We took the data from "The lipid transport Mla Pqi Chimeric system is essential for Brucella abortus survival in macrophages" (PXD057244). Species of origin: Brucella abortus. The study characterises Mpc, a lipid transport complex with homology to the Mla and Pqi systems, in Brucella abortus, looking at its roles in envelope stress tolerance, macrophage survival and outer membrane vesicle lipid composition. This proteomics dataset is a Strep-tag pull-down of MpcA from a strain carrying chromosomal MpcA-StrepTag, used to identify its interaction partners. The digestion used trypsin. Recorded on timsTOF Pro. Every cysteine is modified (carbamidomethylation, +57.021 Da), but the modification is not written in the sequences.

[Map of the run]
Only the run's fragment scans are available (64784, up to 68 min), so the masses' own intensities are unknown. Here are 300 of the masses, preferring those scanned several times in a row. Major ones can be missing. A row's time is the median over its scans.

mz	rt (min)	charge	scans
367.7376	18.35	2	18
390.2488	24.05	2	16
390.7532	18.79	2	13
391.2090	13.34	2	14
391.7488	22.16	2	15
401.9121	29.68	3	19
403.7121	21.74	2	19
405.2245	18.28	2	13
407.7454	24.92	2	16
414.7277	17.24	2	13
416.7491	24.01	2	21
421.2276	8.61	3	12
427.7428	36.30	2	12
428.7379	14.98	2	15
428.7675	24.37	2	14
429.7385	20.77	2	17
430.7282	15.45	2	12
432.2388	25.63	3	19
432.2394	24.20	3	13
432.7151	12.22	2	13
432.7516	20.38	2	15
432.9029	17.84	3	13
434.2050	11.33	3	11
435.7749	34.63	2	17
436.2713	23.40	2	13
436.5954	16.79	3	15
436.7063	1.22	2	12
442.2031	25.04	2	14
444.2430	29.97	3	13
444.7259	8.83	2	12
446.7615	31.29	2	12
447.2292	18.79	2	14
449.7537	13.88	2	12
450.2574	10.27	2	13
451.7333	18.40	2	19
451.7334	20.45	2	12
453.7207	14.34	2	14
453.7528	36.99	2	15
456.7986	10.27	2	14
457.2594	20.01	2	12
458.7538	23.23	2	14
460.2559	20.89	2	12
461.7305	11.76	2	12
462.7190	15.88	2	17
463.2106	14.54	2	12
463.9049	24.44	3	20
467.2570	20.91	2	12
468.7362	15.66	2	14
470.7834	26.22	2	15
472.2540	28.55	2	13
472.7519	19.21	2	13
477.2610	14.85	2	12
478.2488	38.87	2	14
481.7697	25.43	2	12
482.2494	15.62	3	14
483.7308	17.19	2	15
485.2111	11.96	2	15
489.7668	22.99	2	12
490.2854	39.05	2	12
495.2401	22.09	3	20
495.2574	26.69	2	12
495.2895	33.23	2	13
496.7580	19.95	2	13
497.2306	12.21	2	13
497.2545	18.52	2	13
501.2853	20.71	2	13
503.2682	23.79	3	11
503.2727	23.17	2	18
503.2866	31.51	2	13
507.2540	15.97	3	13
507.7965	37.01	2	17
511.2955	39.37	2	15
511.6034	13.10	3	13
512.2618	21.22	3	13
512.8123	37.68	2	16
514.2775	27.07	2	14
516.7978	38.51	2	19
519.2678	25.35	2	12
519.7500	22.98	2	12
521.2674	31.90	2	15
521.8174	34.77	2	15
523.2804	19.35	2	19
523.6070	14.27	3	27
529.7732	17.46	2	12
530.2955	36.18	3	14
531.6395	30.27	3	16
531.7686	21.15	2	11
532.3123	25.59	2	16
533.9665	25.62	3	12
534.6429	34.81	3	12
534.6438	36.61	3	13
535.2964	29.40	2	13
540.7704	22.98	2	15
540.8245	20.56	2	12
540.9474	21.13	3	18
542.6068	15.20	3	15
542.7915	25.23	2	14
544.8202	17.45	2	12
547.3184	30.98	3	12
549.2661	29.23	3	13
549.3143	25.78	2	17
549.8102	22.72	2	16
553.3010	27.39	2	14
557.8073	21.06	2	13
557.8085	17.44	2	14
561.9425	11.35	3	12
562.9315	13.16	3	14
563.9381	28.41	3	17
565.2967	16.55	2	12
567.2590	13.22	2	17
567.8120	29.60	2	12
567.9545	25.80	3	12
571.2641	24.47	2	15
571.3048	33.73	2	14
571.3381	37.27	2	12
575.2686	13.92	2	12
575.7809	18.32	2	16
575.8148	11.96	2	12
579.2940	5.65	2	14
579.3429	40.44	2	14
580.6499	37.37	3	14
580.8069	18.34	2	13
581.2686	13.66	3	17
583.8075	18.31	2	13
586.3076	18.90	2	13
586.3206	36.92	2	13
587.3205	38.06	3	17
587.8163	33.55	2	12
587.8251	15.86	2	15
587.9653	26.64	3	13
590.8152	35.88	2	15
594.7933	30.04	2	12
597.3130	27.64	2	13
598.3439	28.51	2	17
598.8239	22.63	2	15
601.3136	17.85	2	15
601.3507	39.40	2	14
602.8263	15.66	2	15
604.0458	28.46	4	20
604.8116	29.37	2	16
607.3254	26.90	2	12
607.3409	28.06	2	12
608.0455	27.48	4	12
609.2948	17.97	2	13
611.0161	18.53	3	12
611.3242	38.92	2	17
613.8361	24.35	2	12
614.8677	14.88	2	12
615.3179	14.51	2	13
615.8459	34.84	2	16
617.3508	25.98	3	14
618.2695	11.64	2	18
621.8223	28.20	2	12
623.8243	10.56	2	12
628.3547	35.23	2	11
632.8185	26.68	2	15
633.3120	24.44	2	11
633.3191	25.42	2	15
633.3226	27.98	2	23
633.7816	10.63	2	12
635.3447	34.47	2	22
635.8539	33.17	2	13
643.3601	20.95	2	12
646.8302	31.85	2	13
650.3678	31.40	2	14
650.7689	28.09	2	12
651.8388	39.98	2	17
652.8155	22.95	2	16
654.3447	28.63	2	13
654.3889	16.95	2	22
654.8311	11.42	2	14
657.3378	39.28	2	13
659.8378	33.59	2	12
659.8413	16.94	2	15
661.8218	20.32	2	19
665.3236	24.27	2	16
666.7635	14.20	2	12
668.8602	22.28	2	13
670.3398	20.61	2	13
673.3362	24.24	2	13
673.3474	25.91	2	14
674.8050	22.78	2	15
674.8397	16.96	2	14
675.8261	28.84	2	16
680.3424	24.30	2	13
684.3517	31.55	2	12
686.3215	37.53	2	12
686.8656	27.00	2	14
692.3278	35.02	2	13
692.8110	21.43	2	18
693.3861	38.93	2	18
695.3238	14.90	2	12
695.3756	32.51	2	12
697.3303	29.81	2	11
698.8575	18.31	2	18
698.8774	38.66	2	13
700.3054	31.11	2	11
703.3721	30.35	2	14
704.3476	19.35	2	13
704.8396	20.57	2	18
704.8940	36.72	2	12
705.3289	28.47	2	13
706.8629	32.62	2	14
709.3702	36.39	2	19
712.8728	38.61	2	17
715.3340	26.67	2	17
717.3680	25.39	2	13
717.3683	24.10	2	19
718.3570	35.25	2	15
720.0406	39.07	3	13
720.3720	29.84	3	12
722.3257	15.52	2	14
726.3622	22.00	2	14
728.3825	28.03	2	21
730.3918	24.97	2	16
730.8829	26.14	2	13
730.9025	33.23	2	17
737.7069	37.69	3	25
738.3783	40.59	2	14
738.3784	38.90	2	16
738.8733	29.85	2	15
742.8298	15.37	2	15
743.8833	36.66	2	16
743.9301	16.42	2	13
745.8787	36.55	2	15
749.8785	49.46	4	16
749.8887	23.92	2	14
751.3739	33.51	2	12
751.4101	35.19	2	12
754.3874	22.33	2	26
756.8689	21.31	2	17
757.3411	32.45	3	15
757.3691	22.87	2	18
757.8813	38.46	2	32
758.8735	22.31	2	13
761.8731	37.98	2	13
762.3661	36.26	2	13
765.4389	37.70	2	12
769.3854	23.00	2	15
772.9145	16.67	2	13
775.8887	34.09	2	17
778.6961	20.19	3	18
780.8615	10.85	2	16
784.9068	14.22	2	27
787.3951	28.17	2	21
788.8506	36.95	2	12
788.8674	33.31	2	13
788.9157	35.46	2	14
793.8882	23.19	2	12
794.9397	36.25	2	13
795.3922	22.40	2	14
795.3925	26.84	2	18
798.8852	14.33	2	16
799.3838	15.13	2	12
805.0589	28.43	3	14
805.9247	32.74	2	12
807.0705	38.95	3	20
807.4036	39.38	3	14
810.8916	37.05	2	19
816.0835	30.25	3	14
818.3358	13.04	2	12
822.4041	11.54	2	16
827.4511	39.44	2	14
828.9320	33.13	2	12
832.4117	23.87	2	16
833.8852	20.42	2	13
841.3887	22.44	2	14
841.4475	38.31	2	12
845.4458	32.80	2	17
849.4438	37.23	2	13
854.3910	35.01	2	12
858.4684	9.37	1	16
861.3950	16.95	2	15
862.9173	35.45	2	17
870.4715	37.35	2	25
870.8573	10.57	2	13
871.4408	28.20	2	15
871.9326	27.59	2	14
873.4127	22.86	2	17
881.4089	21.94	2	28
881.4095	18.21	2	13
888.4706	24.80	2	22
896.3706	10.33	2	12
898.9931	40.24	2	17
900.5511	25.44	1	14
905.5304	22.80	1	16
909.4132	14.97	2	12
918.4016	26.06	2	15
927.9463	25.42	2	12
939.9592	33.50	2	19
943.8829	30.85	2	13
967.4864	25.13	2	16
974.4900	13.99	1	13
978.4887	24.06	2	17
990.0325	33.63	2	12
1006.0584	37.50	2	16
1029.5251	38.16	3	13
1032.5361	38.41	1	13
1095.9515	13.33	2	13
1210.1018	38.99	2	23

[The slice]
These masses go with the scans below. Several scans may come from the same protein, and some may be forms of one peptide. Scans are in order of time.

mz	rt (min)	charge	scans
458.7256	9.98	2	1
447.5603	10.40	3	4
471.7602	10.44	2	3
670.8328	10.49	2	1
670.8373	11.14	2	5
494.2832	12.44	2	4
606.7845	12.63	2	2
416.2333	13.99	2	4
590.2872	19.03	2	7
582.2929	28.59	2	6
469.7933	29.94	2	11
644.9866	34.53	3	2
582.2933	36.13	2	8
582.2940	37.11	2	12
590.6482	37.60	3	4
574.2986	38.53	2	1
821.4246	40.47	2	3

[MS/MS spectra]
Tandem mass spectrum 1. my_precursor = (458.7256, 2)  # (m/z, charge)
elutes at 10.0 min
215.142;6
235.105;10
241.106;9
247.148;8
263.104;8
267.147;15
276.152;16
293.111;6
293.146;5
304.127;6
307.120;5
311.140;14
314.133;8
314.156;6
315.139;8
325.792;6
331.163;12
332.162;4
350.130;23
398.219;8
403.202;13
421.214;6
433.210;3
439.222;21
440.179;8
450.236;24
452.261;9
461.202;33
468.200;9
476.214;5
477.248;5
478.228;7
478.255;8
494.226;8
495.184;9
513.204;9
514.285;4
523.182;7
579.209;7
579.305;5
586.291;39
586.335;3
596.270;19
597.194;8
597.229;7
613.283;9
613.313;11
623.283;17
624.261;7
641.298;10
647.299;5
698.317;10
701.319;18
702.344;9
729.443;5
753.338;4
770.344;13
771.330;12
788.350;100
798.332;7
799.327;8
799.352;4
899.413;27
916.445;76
Interpretation: KSDFYEK, probability 0.99
Assigned peaks: 439.222 (y3), 586.291 (y4), 701.319 (y5), 788.350 (y6), 331.163 (b3), 478.228 (b4), 641.298 (b5), 770.344 (b6), 421.214 (y3-H2O), 771.330 (y6-NH3), 314.133 (b3-NH3), 461.202 (b4-NH3), 623.283 (b5-H2O), 450.236 (a4), 916.445 (p), 513.204 (int SDFY)

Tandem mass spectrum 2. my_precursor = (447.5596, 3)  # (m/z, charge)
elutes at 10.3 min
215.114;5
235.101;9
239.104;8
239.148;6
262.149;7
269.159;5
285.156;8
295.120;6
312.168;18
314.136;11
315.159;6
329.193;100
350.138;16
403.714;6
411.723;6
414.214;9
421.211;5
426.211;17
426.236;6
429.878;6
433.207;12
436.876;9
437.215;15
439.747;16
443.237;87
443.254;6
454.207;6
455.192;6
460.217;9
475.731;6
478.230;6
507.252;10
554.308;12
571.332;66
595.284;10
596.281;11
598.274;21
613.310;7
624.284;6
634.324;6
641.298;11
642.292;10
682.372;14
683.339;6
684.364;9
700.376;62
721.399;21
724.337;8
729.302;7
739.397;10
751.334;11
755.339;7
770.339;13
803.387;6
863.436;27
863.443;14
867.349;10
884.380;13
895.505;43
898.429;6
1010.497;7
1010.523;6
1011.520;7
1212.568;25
Relative to scan 1, the neutral mass is about 424.22 Da heavier. Shared peaks include scan 1's b4, b5 and b6. Moved by the same mass: that scan's y3 to 863.436 (y7 here), y4 to 1010.497 (y8 here), y6 to 1212.568 (y10 here).
Interpretation: KSDFYEKNPGR, probability 0.99
Assigned peaks: 329.193 (y3), 443.237 (y4), 571.332 (y5), 700.376 (y6), 863.436 (y7), 1010.497 (y8), 1212.568 (y10), 478.230 (b4), 641.298 (b5), 770.339 (b6), 898.429 (b7), 215.114 (y2-NH3), 312.168 (y3-NH3), 426.211 (y4-NH3), 554.308 (y5-NH3), 682.372 (y6-H2O), 598.274 (y10-NH3 2+), 314.136 (b3-NH3), 460.217 (b4-H2O), 350.138 (int SDF), 421.211 (int YEK)

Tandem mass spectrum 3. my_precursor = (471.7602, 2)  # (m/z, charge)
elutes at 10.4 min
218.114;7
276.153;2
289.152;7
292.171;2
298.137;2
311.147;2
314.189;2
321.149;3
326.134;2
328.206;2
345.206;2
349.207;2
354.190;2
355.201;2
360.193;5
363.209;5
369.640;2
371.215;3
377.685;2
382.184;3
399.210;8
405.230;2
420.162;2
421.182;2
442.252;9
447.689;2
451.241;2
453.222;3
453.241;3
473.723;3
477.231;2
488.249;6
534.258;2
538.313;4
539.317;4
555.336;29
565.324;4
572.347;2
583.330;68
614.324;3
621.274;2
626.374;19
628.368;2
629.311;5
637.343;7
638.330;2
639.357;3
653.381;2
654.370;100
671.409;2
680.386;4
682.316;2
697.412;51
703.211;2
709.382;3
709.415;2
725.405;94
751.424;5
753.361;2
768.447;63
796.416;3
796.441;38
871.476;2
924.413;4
Interpretation: RGNAAIAAAQ, probability 0.99
Assigned peaks: 218.114 (y2), 289.152 (y3), 360.193 (y4), 399.210 (b4), 583.330 (b6), 292.171 (b6 2+), 654.370 (b7), 725.405 (b8), 363.209 (b8 2+), 796.441 (b9), 311.147 (b3-NH3), 382.184 (b4-NH3), 453.222 (b5-NH3), 565.324 (b6-H2O), 637.343 (b7-NH3), 371.215 (a4), 555.336 (a6), 626.374 (a7), 697.412 (a8), 768.447 (a9)

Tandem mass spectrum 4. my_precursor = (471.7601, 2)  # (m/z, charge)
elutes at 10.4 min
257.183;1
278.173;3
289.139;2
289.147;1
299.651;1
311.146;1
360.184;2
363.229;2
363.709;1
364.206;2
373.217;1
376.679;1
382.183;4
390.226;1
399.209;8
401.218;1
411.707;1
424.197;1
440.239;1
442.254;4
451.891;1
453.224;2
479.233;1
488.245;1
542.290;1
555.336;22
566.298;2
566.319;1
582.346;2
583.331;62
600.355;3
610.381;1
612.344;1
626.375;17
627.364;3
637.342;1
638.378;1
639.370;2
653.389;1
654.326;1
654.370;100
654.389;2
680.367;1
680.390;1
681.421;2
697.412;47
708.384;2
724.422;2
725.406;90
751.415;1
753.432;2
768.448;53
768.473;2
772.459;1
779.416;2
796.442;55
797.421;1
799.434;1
Same precursor as scan 3 and at about the same time. The peaks in common include that scan's b4, b6, b7, b8, b9, y3 and y4.
Interpretation: RGNAAIAAAQ, probability 0.99
Assigned peaks: 289.147 (y3), 360.184 (y4), 399.209 (b4), 583.331 (b6), 654.370 (b7), 725.406 (b8), 796.442 (b9), 311.146 (b3-NH3), 382.183 (b4-NH3), 453.224 (b5-NH3), 566.298 (b6-NH3), 637.342 (b7-NH3), 708.384 (b8-NH3), 779.416 (b9-NH3), 555.336 (a6), 626.375 (a7), 697.412 (a8), 768.448 (a9)

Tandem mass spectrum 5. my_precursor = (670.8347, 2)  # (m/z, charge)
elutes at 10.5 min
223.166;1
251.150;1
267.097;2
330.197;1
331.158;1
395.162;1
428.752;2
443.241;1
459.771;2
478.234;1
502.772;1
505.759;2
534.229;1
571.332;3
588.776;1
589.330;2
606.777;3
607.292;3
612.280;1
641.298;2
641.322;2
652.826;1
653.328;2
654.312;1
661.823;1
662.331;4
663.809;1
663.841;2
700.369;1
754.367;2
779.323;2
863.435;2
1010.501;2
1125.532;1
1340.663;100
Same neutral mass as scan 2, in a different charge state and at about the same time. The peaks in common include scan 2's b4, b5, y4, y5, y6, y7 and y8.
Interpretation: KSDFYEKNPGR, probability 0.99
Assigned peaks: 443.241 (y4), 571.332 (y5), 700.369 (y6), 863.435 (y7), 1010.501 (y8), 505.759 (y8 2+), 1125.532 (y9), 606.777 (y10 2+), 331.158 (b3), 478.234 (b4), 641.298 (b5), 661.823 (p-H2O 2+), 662.331 (p-NH3 2+), 1340.663 (p)

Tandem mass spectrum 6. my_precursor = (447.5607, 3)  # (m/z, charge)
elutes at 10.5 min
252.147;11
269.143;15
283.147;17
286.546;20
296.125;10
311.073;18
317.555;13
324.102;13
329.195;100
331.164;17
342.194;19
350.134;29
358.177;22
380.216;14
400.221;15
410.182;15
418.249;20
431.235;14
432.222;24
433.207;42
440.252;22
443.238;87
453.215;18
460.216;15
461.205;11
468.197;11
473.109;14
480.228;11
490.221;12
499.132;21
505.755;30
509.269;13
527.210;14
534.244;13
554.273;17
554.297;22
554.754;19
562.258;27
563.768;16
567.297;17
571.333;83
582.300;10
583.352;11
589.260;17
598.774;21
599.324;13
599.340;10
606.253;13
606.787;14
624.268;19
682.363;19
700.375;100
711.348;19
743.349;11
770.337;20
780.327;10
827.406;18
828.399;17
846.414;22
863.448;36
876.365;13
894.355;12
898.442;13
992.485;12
The same precursor as scan 2 and at about the same time. Recurring here: scan 2's b6, b7, y3, y4, y5, y6 and y7.
Interpretation: KSDFYEKNPGR, probability 0.99
Assigned peaks: 329.195 (y3), 443.238 (y4), 571.333 (y5), 700.375 (y6), 863.448 (y7), 432.222 (y7 2+), 505.755 (y8 2+), 606.787 (y10 2+), 331.164 (b3), 770.337 (b6), 898.442 (b7), 682.363 (y6-H2O), 846.414 (y7-NH3), 992.485 (y8-H2O), 554.273 (y9-H2O 2+), 554.754 (y9-NH3 2+), 460.216 (b4-H2O), 461.205 (b4-NH3), 624.268 (b5-NH3), 350.134 (int SDF)

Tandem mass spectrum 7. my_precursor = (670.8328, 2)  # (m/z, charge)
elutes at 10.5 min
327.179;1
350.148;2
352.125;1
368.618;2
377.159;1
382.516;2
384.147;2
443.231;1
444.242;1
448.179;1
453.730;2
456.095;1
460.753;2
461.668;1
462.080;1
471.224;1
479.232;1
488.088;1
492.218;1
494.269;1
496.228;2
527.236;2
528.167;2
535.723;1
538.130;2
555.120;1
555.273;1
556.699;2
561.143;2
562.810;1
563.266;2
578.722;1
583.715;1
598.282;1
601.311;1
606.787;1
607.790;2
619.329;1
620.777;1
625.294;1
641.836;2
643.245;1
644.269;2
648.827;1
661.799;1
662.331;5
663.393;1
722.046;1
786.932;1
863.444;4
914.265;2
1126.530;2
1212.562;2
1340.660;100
Same precursor as scan 5 and at about the same time. The peaks in common include that scan's y4, y7 and y10 2+.
Interpretation: KSDFYEKNPGR, probability 0.90
Assigned peaks: 443.231 (y4), 863.444 (y7), 563.266 (y9 2+), 1212.562 (y10), 606.787 (y10 2+), 555.273 (b9 2+), 598.282 (y10-NH3 2+), 377.159 (b6-NH3 2+), 662.331 (p-NH3 2+), 1340.660 (p)

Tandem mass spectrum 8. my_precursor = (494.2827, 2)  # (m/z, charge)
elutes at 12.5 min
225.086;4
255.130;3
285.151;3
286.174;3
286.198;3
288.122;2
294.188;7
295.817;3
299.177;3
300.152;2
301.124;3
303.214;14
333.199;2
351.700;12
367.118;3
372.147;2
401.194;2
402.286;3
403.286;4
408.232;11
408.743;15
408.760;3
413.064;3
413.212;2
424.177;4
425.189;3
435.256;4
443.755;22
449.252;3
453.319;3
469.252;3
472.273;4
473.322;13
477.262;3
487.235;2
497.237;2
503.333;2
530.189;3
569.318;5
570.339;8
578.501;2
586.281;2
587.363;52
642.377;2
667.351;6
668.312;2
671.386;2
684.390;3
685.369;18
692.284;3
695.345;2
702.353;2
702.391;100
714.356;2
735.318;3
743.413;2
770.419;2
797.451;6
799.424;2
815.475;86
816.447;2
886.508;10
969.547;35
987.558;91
Interpretation: TALDNAVKR, probability 0.99
Assigned peaks: 303.214 (y2), 402.286 (y3), 473.322 (y4), 587.363 (y5), 294.188 (y5 2+), 702.391 (y6), 351.700 (y6 2+), 815.475 (y7), 886.508 (y8), 443.755 (y8 2+), 286.174 (b3), 586.281 (b6), 570.339 (y5-NH3), 684.390 (y6-H2O), 685.369 (y6-NH3), 797.451 (y7-H2O), 497.237 (b5-H2O), 667.351 (b7-H2O), 668.312 (b7-NH3), 987.558 (p)

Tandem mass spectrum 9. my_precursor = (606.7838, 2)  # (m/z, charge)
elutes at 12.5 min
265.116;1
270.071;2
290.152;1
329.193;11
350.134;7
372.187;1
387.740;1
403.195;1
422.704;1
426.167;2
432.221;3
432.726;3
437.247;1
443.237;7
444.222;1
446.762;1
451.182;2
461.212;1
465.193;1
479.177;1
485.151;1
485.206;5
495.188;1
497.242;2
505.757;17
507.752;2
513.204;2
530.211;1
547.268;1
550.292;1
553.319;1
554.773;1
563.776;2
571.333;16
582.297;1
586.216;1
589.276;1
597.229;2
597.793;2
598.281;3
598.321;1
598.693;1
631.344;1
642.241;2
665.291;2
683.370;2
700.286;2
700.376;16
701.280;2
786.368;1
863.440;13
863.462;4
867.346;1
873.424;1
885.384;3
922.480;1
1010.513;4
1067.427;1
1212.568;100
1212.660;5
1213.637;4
Compared with scan 5, this peptide measures about 128.10 Da lighter. Recurring here: that scan's y4, y5, y6, y7, y8 and y8 2+. Shifted by that mass: scan 5's b4 to 350.134 (b3 here), b5 to 513.204 (b4 here).
Interpretation: SDFYEKNPGR, probability 0.99
Assigned peaks: 329.193 (y3), 443.237 (y4), 571.333 (y5), 700.376 (y6), 863.440 (y7), 432.221 (y7 2+), 1010.513 (y8), 505.757 (y8 2+), 350.134 (b3), 513.204 (b4), 642.241 (b5), 497.242 (y8-NH3 2+), 495.188 (b4-H2O), 867.346 (b7-NH3), 485.206 (a4), 598.281 (p-NH3 2+), 1212.568 (p), 372.187 (int EKN), 426.167 (int DFY), 432.726 (y7 2+ M+1)

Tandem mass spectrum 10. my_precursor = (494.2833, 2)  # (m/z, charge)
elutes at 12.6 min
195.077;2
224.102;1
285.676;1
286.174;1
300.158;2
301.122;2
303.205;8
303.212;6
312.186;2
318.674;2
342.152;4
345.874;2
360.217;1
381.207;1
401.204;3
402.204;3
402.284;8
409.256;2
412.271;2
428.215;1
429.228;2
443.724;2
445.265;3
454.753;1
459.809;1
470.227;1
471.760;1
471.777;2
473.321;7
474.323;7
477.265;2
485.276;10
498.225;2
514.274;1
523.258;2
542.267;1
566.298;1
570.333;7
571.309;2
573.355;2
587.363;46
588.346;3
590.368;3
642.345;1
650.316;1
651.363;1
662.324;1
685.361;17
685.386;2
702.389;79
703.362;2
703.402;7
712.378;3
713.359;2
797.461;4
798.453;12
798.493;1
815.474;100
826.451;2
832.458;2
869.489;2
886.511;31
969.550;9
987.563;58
Same precursor as scan 8 and at about the same time. The peaks in common include that scan's b3, y2, y3, y4, y5, y6, y7 and y8.
Interpretation: TALDNAVKR, probability 0.99
Assigned peaks: 303.212 (y2), 402.284 (y3), 473.321 (y4), 587.363 (y5), 702.389 (y6), 815.474 (y7), 886.511 (y8), 286.174 (b3), 401.204 (b4), 570.333 (y5-NH3), 285.676 (y5-NH3 2+), 797.461 (y7-H2O), 798.453 (y7-NH3), 869.489 (y8-NH3), 498.225 (b5-NH3), 485.276 (p-H2O 2+), 987.563 (p), 300.158 (int ALD)

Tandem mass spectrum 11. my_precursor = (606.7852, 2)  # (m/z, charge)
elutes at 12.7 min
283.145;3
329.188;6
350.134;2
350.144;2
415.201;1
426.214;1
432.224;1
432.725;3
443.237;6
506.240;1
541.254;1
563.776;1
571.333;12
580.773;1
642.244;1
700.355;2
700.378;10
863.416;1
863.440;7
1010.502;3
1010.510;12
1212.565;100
Same precursor as scan 9 and at about the same time. Shared peaks include scan 9's b3, b5, y4, y5, y6, y7, y7 2+ and y8.
Interpretation: SDFYEKNPGR, probability 0.99
Assigned peaks: 443.237 (y4), 571.333 (y5), 700.378 (y6), 863.440 (y7), 432.224 (y7 2+), 1010.502 (y8), 350.134 (b3), 642.244 (b5), 426.214 (y4-NH3), 1212.565 (p)

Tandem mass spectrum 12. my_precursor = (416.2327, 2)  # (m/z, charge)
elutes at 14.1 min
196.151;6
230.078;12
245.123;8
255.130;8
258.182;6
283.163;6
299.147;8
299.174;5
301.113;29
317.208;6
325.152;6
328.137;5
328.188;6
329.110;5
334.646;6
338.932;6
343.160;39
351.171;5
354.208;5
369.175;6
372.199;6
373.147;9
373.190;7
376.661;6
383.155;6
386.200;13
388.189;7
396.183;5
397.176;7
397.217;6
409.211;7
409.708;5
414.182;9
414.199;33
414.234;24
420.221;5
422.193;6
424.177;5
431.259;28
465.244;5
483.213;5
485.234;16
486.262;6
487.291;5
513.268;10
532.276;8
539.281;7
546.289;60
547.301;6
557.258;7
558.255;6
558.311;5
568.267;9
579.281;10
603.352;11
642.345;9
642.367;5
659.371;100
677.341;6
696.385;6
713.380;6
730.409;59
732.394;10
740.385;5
Against scan 8, the neutral mass is about 156.10 Da lighter. Shifted by that mass: scan 8's y5 to 431.259 (y4 here), y6 to 546.289 (y5 here), y7 to 659.371 (y6 here), y8 to 730.409 (y7 here).
Interpretation: TALDNAVK, probability 0.98
Assigned peaks: 431.259 (y4), 546.289 (y5), 659.371 (y6), 730.409 (y7), 414.234 (y4-NH3), 642.345 (y6-NH3), 713.380 (y7-NH3), 568.267 (b6-H2O), 258.182 (a3), 301.113 (int DNA), 343.160 (int LDN), 414.199 (int ALDN)

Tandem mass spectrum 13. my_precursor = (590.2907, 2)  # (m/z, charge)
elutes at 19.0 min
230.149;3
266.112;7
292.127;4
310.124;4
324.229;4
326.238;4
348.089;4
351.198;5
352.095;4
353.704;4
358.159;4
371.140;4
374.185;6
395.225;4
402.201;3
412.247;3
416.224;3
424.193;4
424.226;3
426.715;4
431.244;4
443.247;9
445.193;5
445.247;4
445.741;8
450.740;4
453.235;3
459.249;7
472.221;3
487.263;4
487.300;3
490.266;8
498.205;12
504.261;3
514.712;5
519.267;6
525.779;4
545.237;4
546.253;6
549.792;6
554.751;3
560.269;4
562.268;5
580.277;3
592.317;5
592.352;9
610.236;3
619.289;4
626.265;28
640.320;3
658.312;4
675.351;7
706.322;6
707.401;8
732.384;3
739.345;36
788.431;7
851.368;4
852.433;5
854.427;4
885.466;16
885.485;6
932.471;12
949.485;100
Interpretation: ETPILQM(+15.99)M(+15.99)GK, probability 0.99
Assigned peaks: 498.205 (y4), 626.265 (y5), 739.345 (y6), 852.433 (y7), 426.715 (y7 2+), 949.485 (y8), 562.268 (y5-CH4SO), 675.351 (y6-CH4SO), 788.431 (y7-CH4SO), 885.485 (y8-CH4SO), 324.229 (int PIL)

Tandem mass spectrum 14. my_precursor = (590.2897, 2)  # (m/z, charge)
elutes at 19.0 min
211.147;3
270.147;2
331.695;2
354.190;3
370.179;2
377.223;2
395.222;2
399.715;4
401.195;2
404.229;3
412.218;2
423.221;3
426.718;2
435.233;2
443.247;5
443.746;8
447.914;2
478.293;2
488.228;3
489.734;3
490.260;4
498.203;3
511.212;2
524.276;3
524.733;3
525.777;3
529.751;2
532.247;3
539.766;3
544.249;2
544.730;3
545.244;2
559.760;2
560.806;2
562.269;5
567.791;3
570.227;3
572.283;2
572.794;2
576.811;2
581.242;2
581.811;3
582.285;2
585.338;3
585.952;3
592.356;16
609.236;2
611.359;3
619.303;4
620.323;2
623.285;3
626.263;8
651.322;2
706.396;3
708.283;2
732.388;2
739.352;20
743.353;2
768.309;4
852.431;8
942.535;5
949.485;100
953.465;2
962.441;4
Same precursor as scan 13 and at about the same time. Shared peaks include scan 13's y4, y5, y6, y7, y7 2+ and y8.
Interpretation: ETPILQM(+15.99)M(+15.99)GK, probability 0.99
Assigned peaks: 498.203 (y4), 626.263 (y5), 739.352 (y6), 370.179 (y6 2+), 852.431 (y7), 426.718 (y7 2+), 949.485 (y8), 525.777 (y9 2+), 562.269 (y5-CH4SO), 609.236 (y5-NH3), 423.221 (b4-H2O)

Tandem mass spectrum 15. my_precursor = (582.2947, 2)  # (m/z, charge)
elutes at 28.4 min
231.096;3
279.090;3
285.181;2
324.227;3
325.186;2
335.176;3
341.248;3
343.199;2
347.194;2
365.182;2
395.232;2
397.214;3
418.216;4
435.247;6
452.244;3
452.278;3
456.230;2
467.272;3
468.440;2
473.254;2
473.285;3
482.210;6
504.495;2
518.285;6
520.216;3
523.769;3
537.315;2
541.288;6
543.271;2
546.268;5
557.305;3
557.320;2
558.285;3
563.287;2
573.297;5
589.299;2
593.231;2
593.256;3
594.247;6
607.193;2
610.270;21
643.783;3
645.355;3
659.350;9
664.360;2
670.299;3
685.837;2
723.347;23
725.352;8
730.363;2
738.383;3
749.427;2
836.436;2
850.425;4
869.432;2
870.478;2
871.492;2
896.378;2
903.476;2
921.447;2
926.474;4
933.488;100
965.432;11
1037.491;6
Relative to scan 14, the neutral mass is about 15.99 Da lighter. Shifted by that mass: scan 14's y4 to 482.210, y5 to 610.270, y6 to 723.347, y7 to 836.436, y8 to 933.488.
Interpretation: ETPILQM(+15.99)MGK, probability 0.90; ETPILQMM(+15.99)GK, probability 0.10
Localization is not certain.
Assigned peaks for the leading candidate: 335.176 (y3), 482.210 (y4), 610.270 (y5), 723.347 (y6), 836.436 (y7), 933.488 (y8), 231.096 (b2), 546.268 (y5-CH4SO), 593.231 (y5-NH3), 659.350 (y6-CH4SO), 664.360 (b6-H2O), 573.297 (p-H2O 2+), 324.227 (int PIL), 730.363 (int PILQM(+15.99)M)

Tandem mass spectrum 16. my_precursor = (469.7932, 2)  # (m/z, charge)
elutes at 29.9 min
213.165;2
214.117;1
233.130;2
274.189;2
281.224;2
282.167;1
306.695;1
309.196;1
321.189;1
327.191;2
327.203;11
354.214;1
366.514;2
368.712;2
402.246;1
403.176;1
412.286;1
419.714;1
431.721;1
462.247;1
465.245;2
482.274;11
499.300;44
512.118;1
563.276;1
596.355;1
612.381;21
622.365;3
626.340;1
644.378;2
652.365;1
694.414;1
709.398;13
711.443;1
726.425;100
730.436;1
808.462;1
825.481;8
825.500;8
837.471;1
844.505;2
Interpretation: LVNLPQVR, probability 0.99
Assigned peaks: 274.189 (y2), 402.246 (y3), 499.300 (y4), 612.381 (y5), 306.695 (y5 2+), 726.425 (y6), 825.500 (y7), 327.203 (b3), 482.274 (y4-NH3), 709.398 (y6-NH3), 808.462 (y7-NH3), 309.196 (b3-H2O), 214.117 (int VN)

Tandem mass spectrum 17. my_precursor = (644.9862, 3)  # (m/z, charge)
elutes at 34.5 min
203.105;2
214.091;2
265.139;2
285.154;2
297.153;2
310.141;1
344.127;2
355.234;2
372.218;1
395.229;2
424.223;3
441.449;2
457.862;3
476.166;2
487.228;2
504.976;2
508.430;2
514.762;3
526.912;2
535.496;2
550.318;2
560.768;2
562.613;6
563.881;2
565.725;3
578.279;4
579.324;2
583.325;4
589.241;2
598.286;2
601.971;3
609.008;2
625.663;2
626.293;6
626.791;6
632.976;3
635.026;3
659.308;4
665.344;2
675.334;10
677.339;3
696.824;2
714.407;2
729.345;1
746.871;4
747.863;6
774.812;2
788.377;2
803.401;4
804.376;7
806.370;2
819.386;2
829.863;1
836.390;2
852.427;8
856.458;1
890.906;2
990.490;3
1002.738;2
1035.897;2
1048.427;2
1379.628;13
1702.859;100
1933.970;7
Against scan 13, this peptide measures about 753.37 Da heavier. Shifted by that mass, divided by the ion's charge: that scan's y5 to 1379.628 (y12 here), y7 2+ to 803.401 (y14 2+ here), y8 to 1702.859 (y15 here).
Interpretation: ETPILQMMGKEPTENSK, probability 0.99
Assigned peaks: 578.279 (y5), 675.334 (y6), 804.376 (y7), 560.768 (y10 2+), 626.293 (y11 2+), 1379.628 (y12), 746.871 (y13 2+), 803.401 (y14 2+), 1702.859 (y15), 601.971 (y16 3+), 310.141 (b3-H2O), 665.344 (b6-NH3), 203.105 (a2), 355.234 (int ILQ), 583.325 (int PILQM), 626.791 (y11 2+ M+1)

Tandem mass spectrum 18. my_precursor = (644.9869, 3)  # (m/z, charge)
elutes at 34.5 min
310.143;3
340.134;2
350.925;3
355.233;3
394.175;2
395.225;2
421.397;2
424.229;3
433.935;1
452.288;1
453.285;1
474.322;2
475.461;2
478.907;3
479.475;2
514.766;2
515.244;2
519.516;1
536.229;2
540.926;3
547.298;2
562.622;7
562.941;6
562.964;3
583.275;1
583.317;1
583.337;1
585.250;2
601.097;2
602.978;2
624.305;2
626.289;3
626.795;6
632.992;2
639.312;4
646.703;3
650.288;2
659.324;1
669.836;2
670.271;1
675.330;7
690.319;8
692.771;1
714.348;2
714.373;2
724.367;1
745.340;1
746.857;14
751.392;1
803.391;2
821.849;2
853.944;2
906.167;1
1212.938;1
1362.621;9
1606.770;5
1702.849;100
The same precursor as scan 17 and at about the same time. Recurring here: that scan's y6, y11 2+, y13 2+ and y15.
Interpretation: ETPILQMMGKEPTENSK, probability 0.90
Assigned peaks: 675.330 (y6), 626.289 (y11 2+), 690.319 (y12 2+), 746.857 (y13 2+), 1702.849 (y15), 394.175 (y7-NH3 2+), 310.143 (b3-H2O), 639.312 (p-NH3 3+), 355.233 (int ILQ), 452.288 (int PILQ)

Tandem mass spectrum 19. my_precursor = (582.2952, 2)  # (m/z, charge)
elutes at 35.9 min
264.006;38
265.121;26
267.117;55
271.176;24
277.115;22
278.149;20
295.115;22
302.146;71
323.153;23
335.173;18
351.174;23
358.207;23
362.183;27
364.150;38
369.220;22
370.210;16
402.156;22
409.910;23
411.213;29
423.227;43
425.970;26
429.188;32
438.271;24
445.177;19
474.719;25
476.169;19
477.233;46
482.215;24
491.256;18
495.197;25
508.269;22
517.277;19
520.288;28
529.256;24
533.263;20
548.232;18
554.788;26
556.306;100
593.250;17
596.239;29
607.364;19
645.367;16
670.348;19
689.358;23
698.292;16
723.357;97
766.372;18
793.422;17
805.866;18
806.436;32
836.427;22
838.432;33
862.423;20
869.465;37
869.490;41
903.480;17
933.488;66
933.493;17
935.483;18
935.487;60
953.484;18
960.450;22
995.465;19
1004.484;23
The same precursor as scan 15, but 7 min later. Shared peaks include that scan's y3, y4, y6, y7 and y8.
Interpretation: ETPILQM(+15.99)MGK, probability 0.50; ETPILQMM(+15.99)GK, probability 0.45
Localization is not certain.
Assigned peaks for the leading candidate: 335.173 (y3), 482.215 (y4), 723.357 (y6), 362.183 (y6 2+), 836.427 (y7), 933.488 (y8), 960.450 (b8), 593.250 (y5-NH3), 869.490 (y8-CH4SO), 423.227 (b4-H2O)

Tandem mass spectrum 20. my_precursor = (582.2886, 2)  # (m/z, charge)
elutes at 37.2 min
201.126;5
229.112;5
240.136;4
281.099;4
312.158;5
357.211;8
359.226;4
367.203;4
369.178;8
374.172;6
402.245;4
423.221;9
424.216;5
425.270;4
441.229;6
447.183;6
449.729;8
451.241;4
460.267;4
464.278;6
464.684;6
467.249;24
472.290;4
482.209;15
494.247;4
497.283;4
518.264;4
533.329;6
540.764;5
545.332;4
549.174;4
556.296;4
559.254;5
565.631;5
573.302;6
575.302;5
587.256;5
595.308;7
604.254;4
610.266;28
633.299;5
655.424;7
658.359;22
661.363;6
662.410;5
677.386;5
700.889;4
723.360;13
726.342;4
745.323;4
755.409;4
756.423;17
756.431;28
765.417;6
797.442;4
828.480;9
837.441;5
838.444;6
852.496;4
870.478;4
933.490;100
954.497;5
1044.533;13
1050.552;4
Interpretation: ETPILQM(+15.99)MGK, probability 0.45; ETPILQMM(+15.99)GK, probability 0.40
Localization is not certain.
Assigned peaks for the leading candidate: 482.209 (y4), 610.266 (y5), 723.360 (y6), 933.490 (y8), 467.249 (y8 2+), 441.229 (b4), 423.221 (b4-H2O), 765.417 (b7-CH4SO)

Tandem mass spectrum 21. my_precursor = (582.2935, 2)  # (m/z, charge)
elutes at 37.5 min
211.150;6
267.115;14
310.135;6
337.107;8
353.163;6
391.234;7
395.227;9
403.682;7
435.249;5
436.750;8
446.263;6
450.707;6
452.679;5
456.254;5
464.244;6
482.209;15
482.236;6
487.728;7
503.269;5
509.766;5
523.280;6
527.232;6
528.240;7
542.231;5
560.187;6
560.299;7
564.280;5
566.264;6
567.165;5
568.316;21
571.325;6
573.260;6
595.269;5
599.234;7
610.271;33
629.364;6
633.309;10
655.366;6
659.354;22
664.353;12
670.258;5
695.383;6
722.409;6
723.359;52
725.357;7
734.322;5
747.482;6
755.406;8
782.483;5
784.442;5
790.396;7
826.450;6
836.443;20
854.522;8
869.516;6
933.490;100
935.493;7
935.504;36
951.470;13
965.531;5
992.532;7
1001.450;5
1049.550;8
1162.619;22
Same precursor as scan 15, but 9 min later. Recurring here: scan 15's y4, y5, y6, y7 and y8.
Interpretation: ETPILQM(+15.99)MGK, probability 0.50; ETPILQMM(+15.99)GK, probability 0.45
Localization is not certain.
Assigned peaks for the leading candidate: 482.209 (y4), 610.271 (y5), 723.359 (y6), 836.443 (y7), 933.490 (y8), 659.354 (y6-CH4SO), 310.135 (b3-H2O)

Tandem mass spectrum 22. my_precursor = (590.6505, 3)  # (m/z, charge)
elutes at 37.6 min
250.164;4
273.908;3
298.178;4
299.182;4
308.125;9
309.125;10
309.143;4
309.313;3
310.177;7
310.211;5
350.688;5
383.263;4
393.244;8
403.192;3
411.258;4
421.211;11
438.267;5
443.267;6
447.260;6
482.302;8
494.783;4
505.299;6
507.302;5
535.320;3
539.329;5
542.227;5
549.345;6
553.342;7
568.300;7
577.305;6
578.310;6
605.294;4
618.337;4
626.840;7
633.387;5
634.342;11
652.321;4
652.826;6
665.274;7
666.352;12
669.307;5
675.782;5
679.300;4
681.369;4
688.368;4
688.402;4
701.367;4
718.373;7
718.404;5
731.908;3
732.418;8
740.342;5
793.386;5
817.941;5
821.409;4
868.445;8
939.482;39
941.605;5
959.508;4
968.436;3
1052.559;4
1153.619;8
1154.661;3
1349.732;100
Interpretation: SGYLPVTLAAYEETKK, probability 0.99
Assigned peaks: 505.299 (y4), 634.342 (y5), 868.445 (y7), 939.482 (y8), 1052.559 (y9), 1153.619 (y10), 577.305 (y10 2+), 626.840 (y11 2+), 1349.732 (y12), 731.908 (y13 2+), 308.125 (b3), 421.211 (b4), 718.373 (b7), 568.300 (y10-H2O 2+), 618.337 (y11-NH3 2+), 666.352 (y12-H2O 2+), 403.192 (b4-H2O), 298.178 (int PVT), 310.211 (int LPV), 411.258 (int LPVT), 482.302 (int PVTLA)

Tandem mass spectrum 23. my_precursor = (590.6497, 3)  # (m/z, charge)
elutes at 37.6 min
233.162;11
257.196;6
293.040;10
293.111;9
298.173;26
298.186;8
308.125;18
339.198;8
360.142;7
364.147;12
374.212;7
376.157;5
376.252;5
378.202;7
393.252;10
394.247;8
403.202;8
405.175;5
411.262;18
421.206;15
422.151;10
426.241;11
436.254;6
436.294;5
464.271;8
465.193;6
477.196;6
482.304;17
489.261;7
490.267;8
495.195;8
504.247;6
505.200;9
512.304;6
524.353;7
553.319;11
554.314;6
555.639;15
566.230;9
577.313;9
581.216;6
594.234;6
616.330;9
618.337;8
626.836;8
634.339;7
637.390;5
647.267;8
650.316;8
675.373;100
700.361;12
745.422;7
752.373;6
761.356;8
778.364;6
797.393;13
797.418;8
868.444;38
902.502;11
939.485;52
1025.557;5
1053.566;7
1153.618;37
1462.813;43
Same precursor as scan 22 and at about the same time. Shared peaks include scan 22's b3, b4, y5, y7, y8, y10, y10 2+ and y11 2+.
Interpretation: SGYLPVTLAAYEETKK, probability 0.99
Assigned peaks: 376.252 (y3), 634.339 (y5), 797.393 (y6), 868.444 (y7), 939.485 (y8), 1153.618 (y10), 577.313 (y10 2+), 626.836 (y11 2+), 675.373 (y12 2+), 1462.813 (y13), 308.125 (b3), 421.206 (b4), 902.502 (b9), 257.196 (y2-H2O), 616.330 (y5-H2O), 618.337 (y11-NH3 2+), 403.202 (b4-H2O), 700.361 (b7-H2O), 360.142 (int EET), 411.262 (int LPVT)

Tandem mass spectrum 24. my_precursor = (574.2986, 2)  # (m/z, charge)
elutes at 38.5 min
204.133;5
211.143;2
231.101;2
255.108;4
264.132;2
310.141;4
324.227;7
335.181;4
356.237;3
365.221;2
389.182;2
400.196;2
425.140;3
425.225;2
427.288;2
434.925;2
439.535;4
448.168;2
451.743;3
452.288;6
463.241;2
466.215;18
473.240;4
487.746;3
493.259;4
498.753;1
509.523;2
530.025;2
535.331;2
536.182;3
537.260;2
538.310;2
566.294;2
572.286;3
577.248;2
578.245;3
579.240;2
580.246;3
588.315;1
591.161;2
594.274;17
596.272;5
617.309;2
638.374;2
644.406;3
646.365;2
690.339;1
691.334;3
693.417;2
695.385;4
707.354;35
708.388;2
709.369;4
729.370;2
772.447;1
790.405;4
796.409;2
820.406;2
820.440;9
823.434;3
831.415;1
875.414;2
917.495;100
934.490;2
Compared with scan 15, the neutral mass is about 15.99 Da lighter. Shared peaks include scan 15's b2 and y3. Shifted by that mass: that scan's y4 to 466.215, y5 to 594.274, y6 to 707.354, y7 to 820.440, y8 to 917.495.
Interpretation: ETPILQMMGK, probability 0.99
Assigned peaks: 204.133 (y2), 335.181 (y3), 466.215 (y4), 594.274 (y5), 707.354 (y6), 820.440 (y7), 917.495 (y8), 231.101 (b2), 577.248 (y5-NH3), 690.339 (y6-NH3), 310.141 (b3-H2O), 211.143 (int PI), 324.227 (int PIL), 448.168 (int QMMG), 452.288 (int PILQ)

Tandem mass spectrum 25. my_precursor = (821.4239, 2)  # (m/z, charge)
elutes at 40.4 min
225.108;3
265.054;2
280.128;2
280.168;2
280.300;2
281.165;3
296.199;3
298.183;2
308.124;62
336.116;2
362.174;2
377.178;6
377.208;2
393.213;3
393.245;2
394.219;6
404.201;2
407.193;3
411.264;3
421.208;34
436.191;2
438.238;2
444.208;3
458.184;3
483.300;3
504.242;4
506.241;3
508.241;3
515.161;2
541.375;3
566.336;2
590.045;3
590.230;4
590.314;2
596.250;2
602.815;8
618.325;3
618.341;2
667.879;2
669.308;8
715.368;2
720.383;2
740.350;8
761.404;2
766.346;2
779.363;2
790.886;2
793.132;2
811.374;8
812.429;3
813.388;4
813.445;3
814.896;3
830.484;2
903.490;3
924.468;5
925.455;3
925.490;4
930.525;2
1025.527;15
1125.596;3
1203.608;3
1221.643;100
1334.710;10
Compared with scan 23, this peptide measures about 128.09 Da lighter. The peaks in common include scan 23's b3 and b4. Moved by the same mass: that scan's y5 to 506.241 (y4 here), y6 to 669.308 (y5 here), y7 to 740.350 (y6 here), y8 to 811.374 (y7 here), y10 to 1025.527 (y9 here).
Interpretation: SGYLPVTLAAYEETK, probability 0.99
Assigned peaks: 377.208 (y3), 506.241 (y4), 669.308 (y5), 740.350 (y6), 811.374 (y7), 924.468 (y8), 1025.527 (y9), 1221.643 (y11), 1334.710 (y12), 308.124 (b3), 421.208 (b4), 1203.608 (y11-H2O), 602.815 (y11-NH3 2+), 813.445 (b8-H2O), 280.128 (a3), 393.213 (a4), 812.429 (p-H2O 2+)

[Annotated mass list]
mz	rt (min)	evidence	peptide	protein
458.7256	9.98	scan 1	KSDFYEK	ugpB
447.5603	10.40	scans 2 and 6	KSDFYEKNPGR	ugpB
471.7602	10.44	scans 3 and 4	RGNAAIAAAQ	ugpB
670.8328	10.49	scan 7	KSDFYEKNPGR	ugpB
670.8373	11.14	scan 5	KSDFYEKNPGR	ugpB
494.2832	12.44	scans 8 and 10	TALDNAVKR	ugpB
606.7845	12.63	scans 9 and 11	SDFYEKNPGR	ugpB
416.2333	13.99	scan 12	TALDNAVK	ugpB
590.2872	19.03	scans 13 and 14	ETPILQM(+15.99)M(+15.99)GK	ugpB
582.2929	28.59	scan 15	ETPILQM(+15.99)MGK (site uncertain)	ugpB
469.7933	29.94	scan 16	LVNLPQVR	ugpB
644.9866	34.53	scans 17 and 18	ETPILQMMGKEPTENSK	ugpB
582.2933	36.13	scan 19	ETPILQM(+15.99)MGK (site uncertain)	ugpB
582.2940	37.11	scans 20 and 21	ETPILQM(+15.99)MGK (site uncertain)	ugpB
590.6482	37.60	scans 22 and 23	SGYLPVTLAAYEETKK	ugpB
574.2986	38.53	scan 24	ETPILQMMGK	ugpB
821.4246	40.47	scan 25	SGYLPVTLAAYEETK	ugpB

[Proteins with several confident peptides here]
- Scans 1, 2, 3, 4, 5, 6, 7, 8, 9, 10, 11, 12, 13, 14, 15, 16, 17, 18, 19, 20, 21, 22, 23, 24 and 25: 11 peptides of sn-glycerol-3-phosphate-binding periplasmic protein UgpB (ugpB, Q578E6). These scans cover residues 344-386, 390-397 and 416-433 of its 433 residues.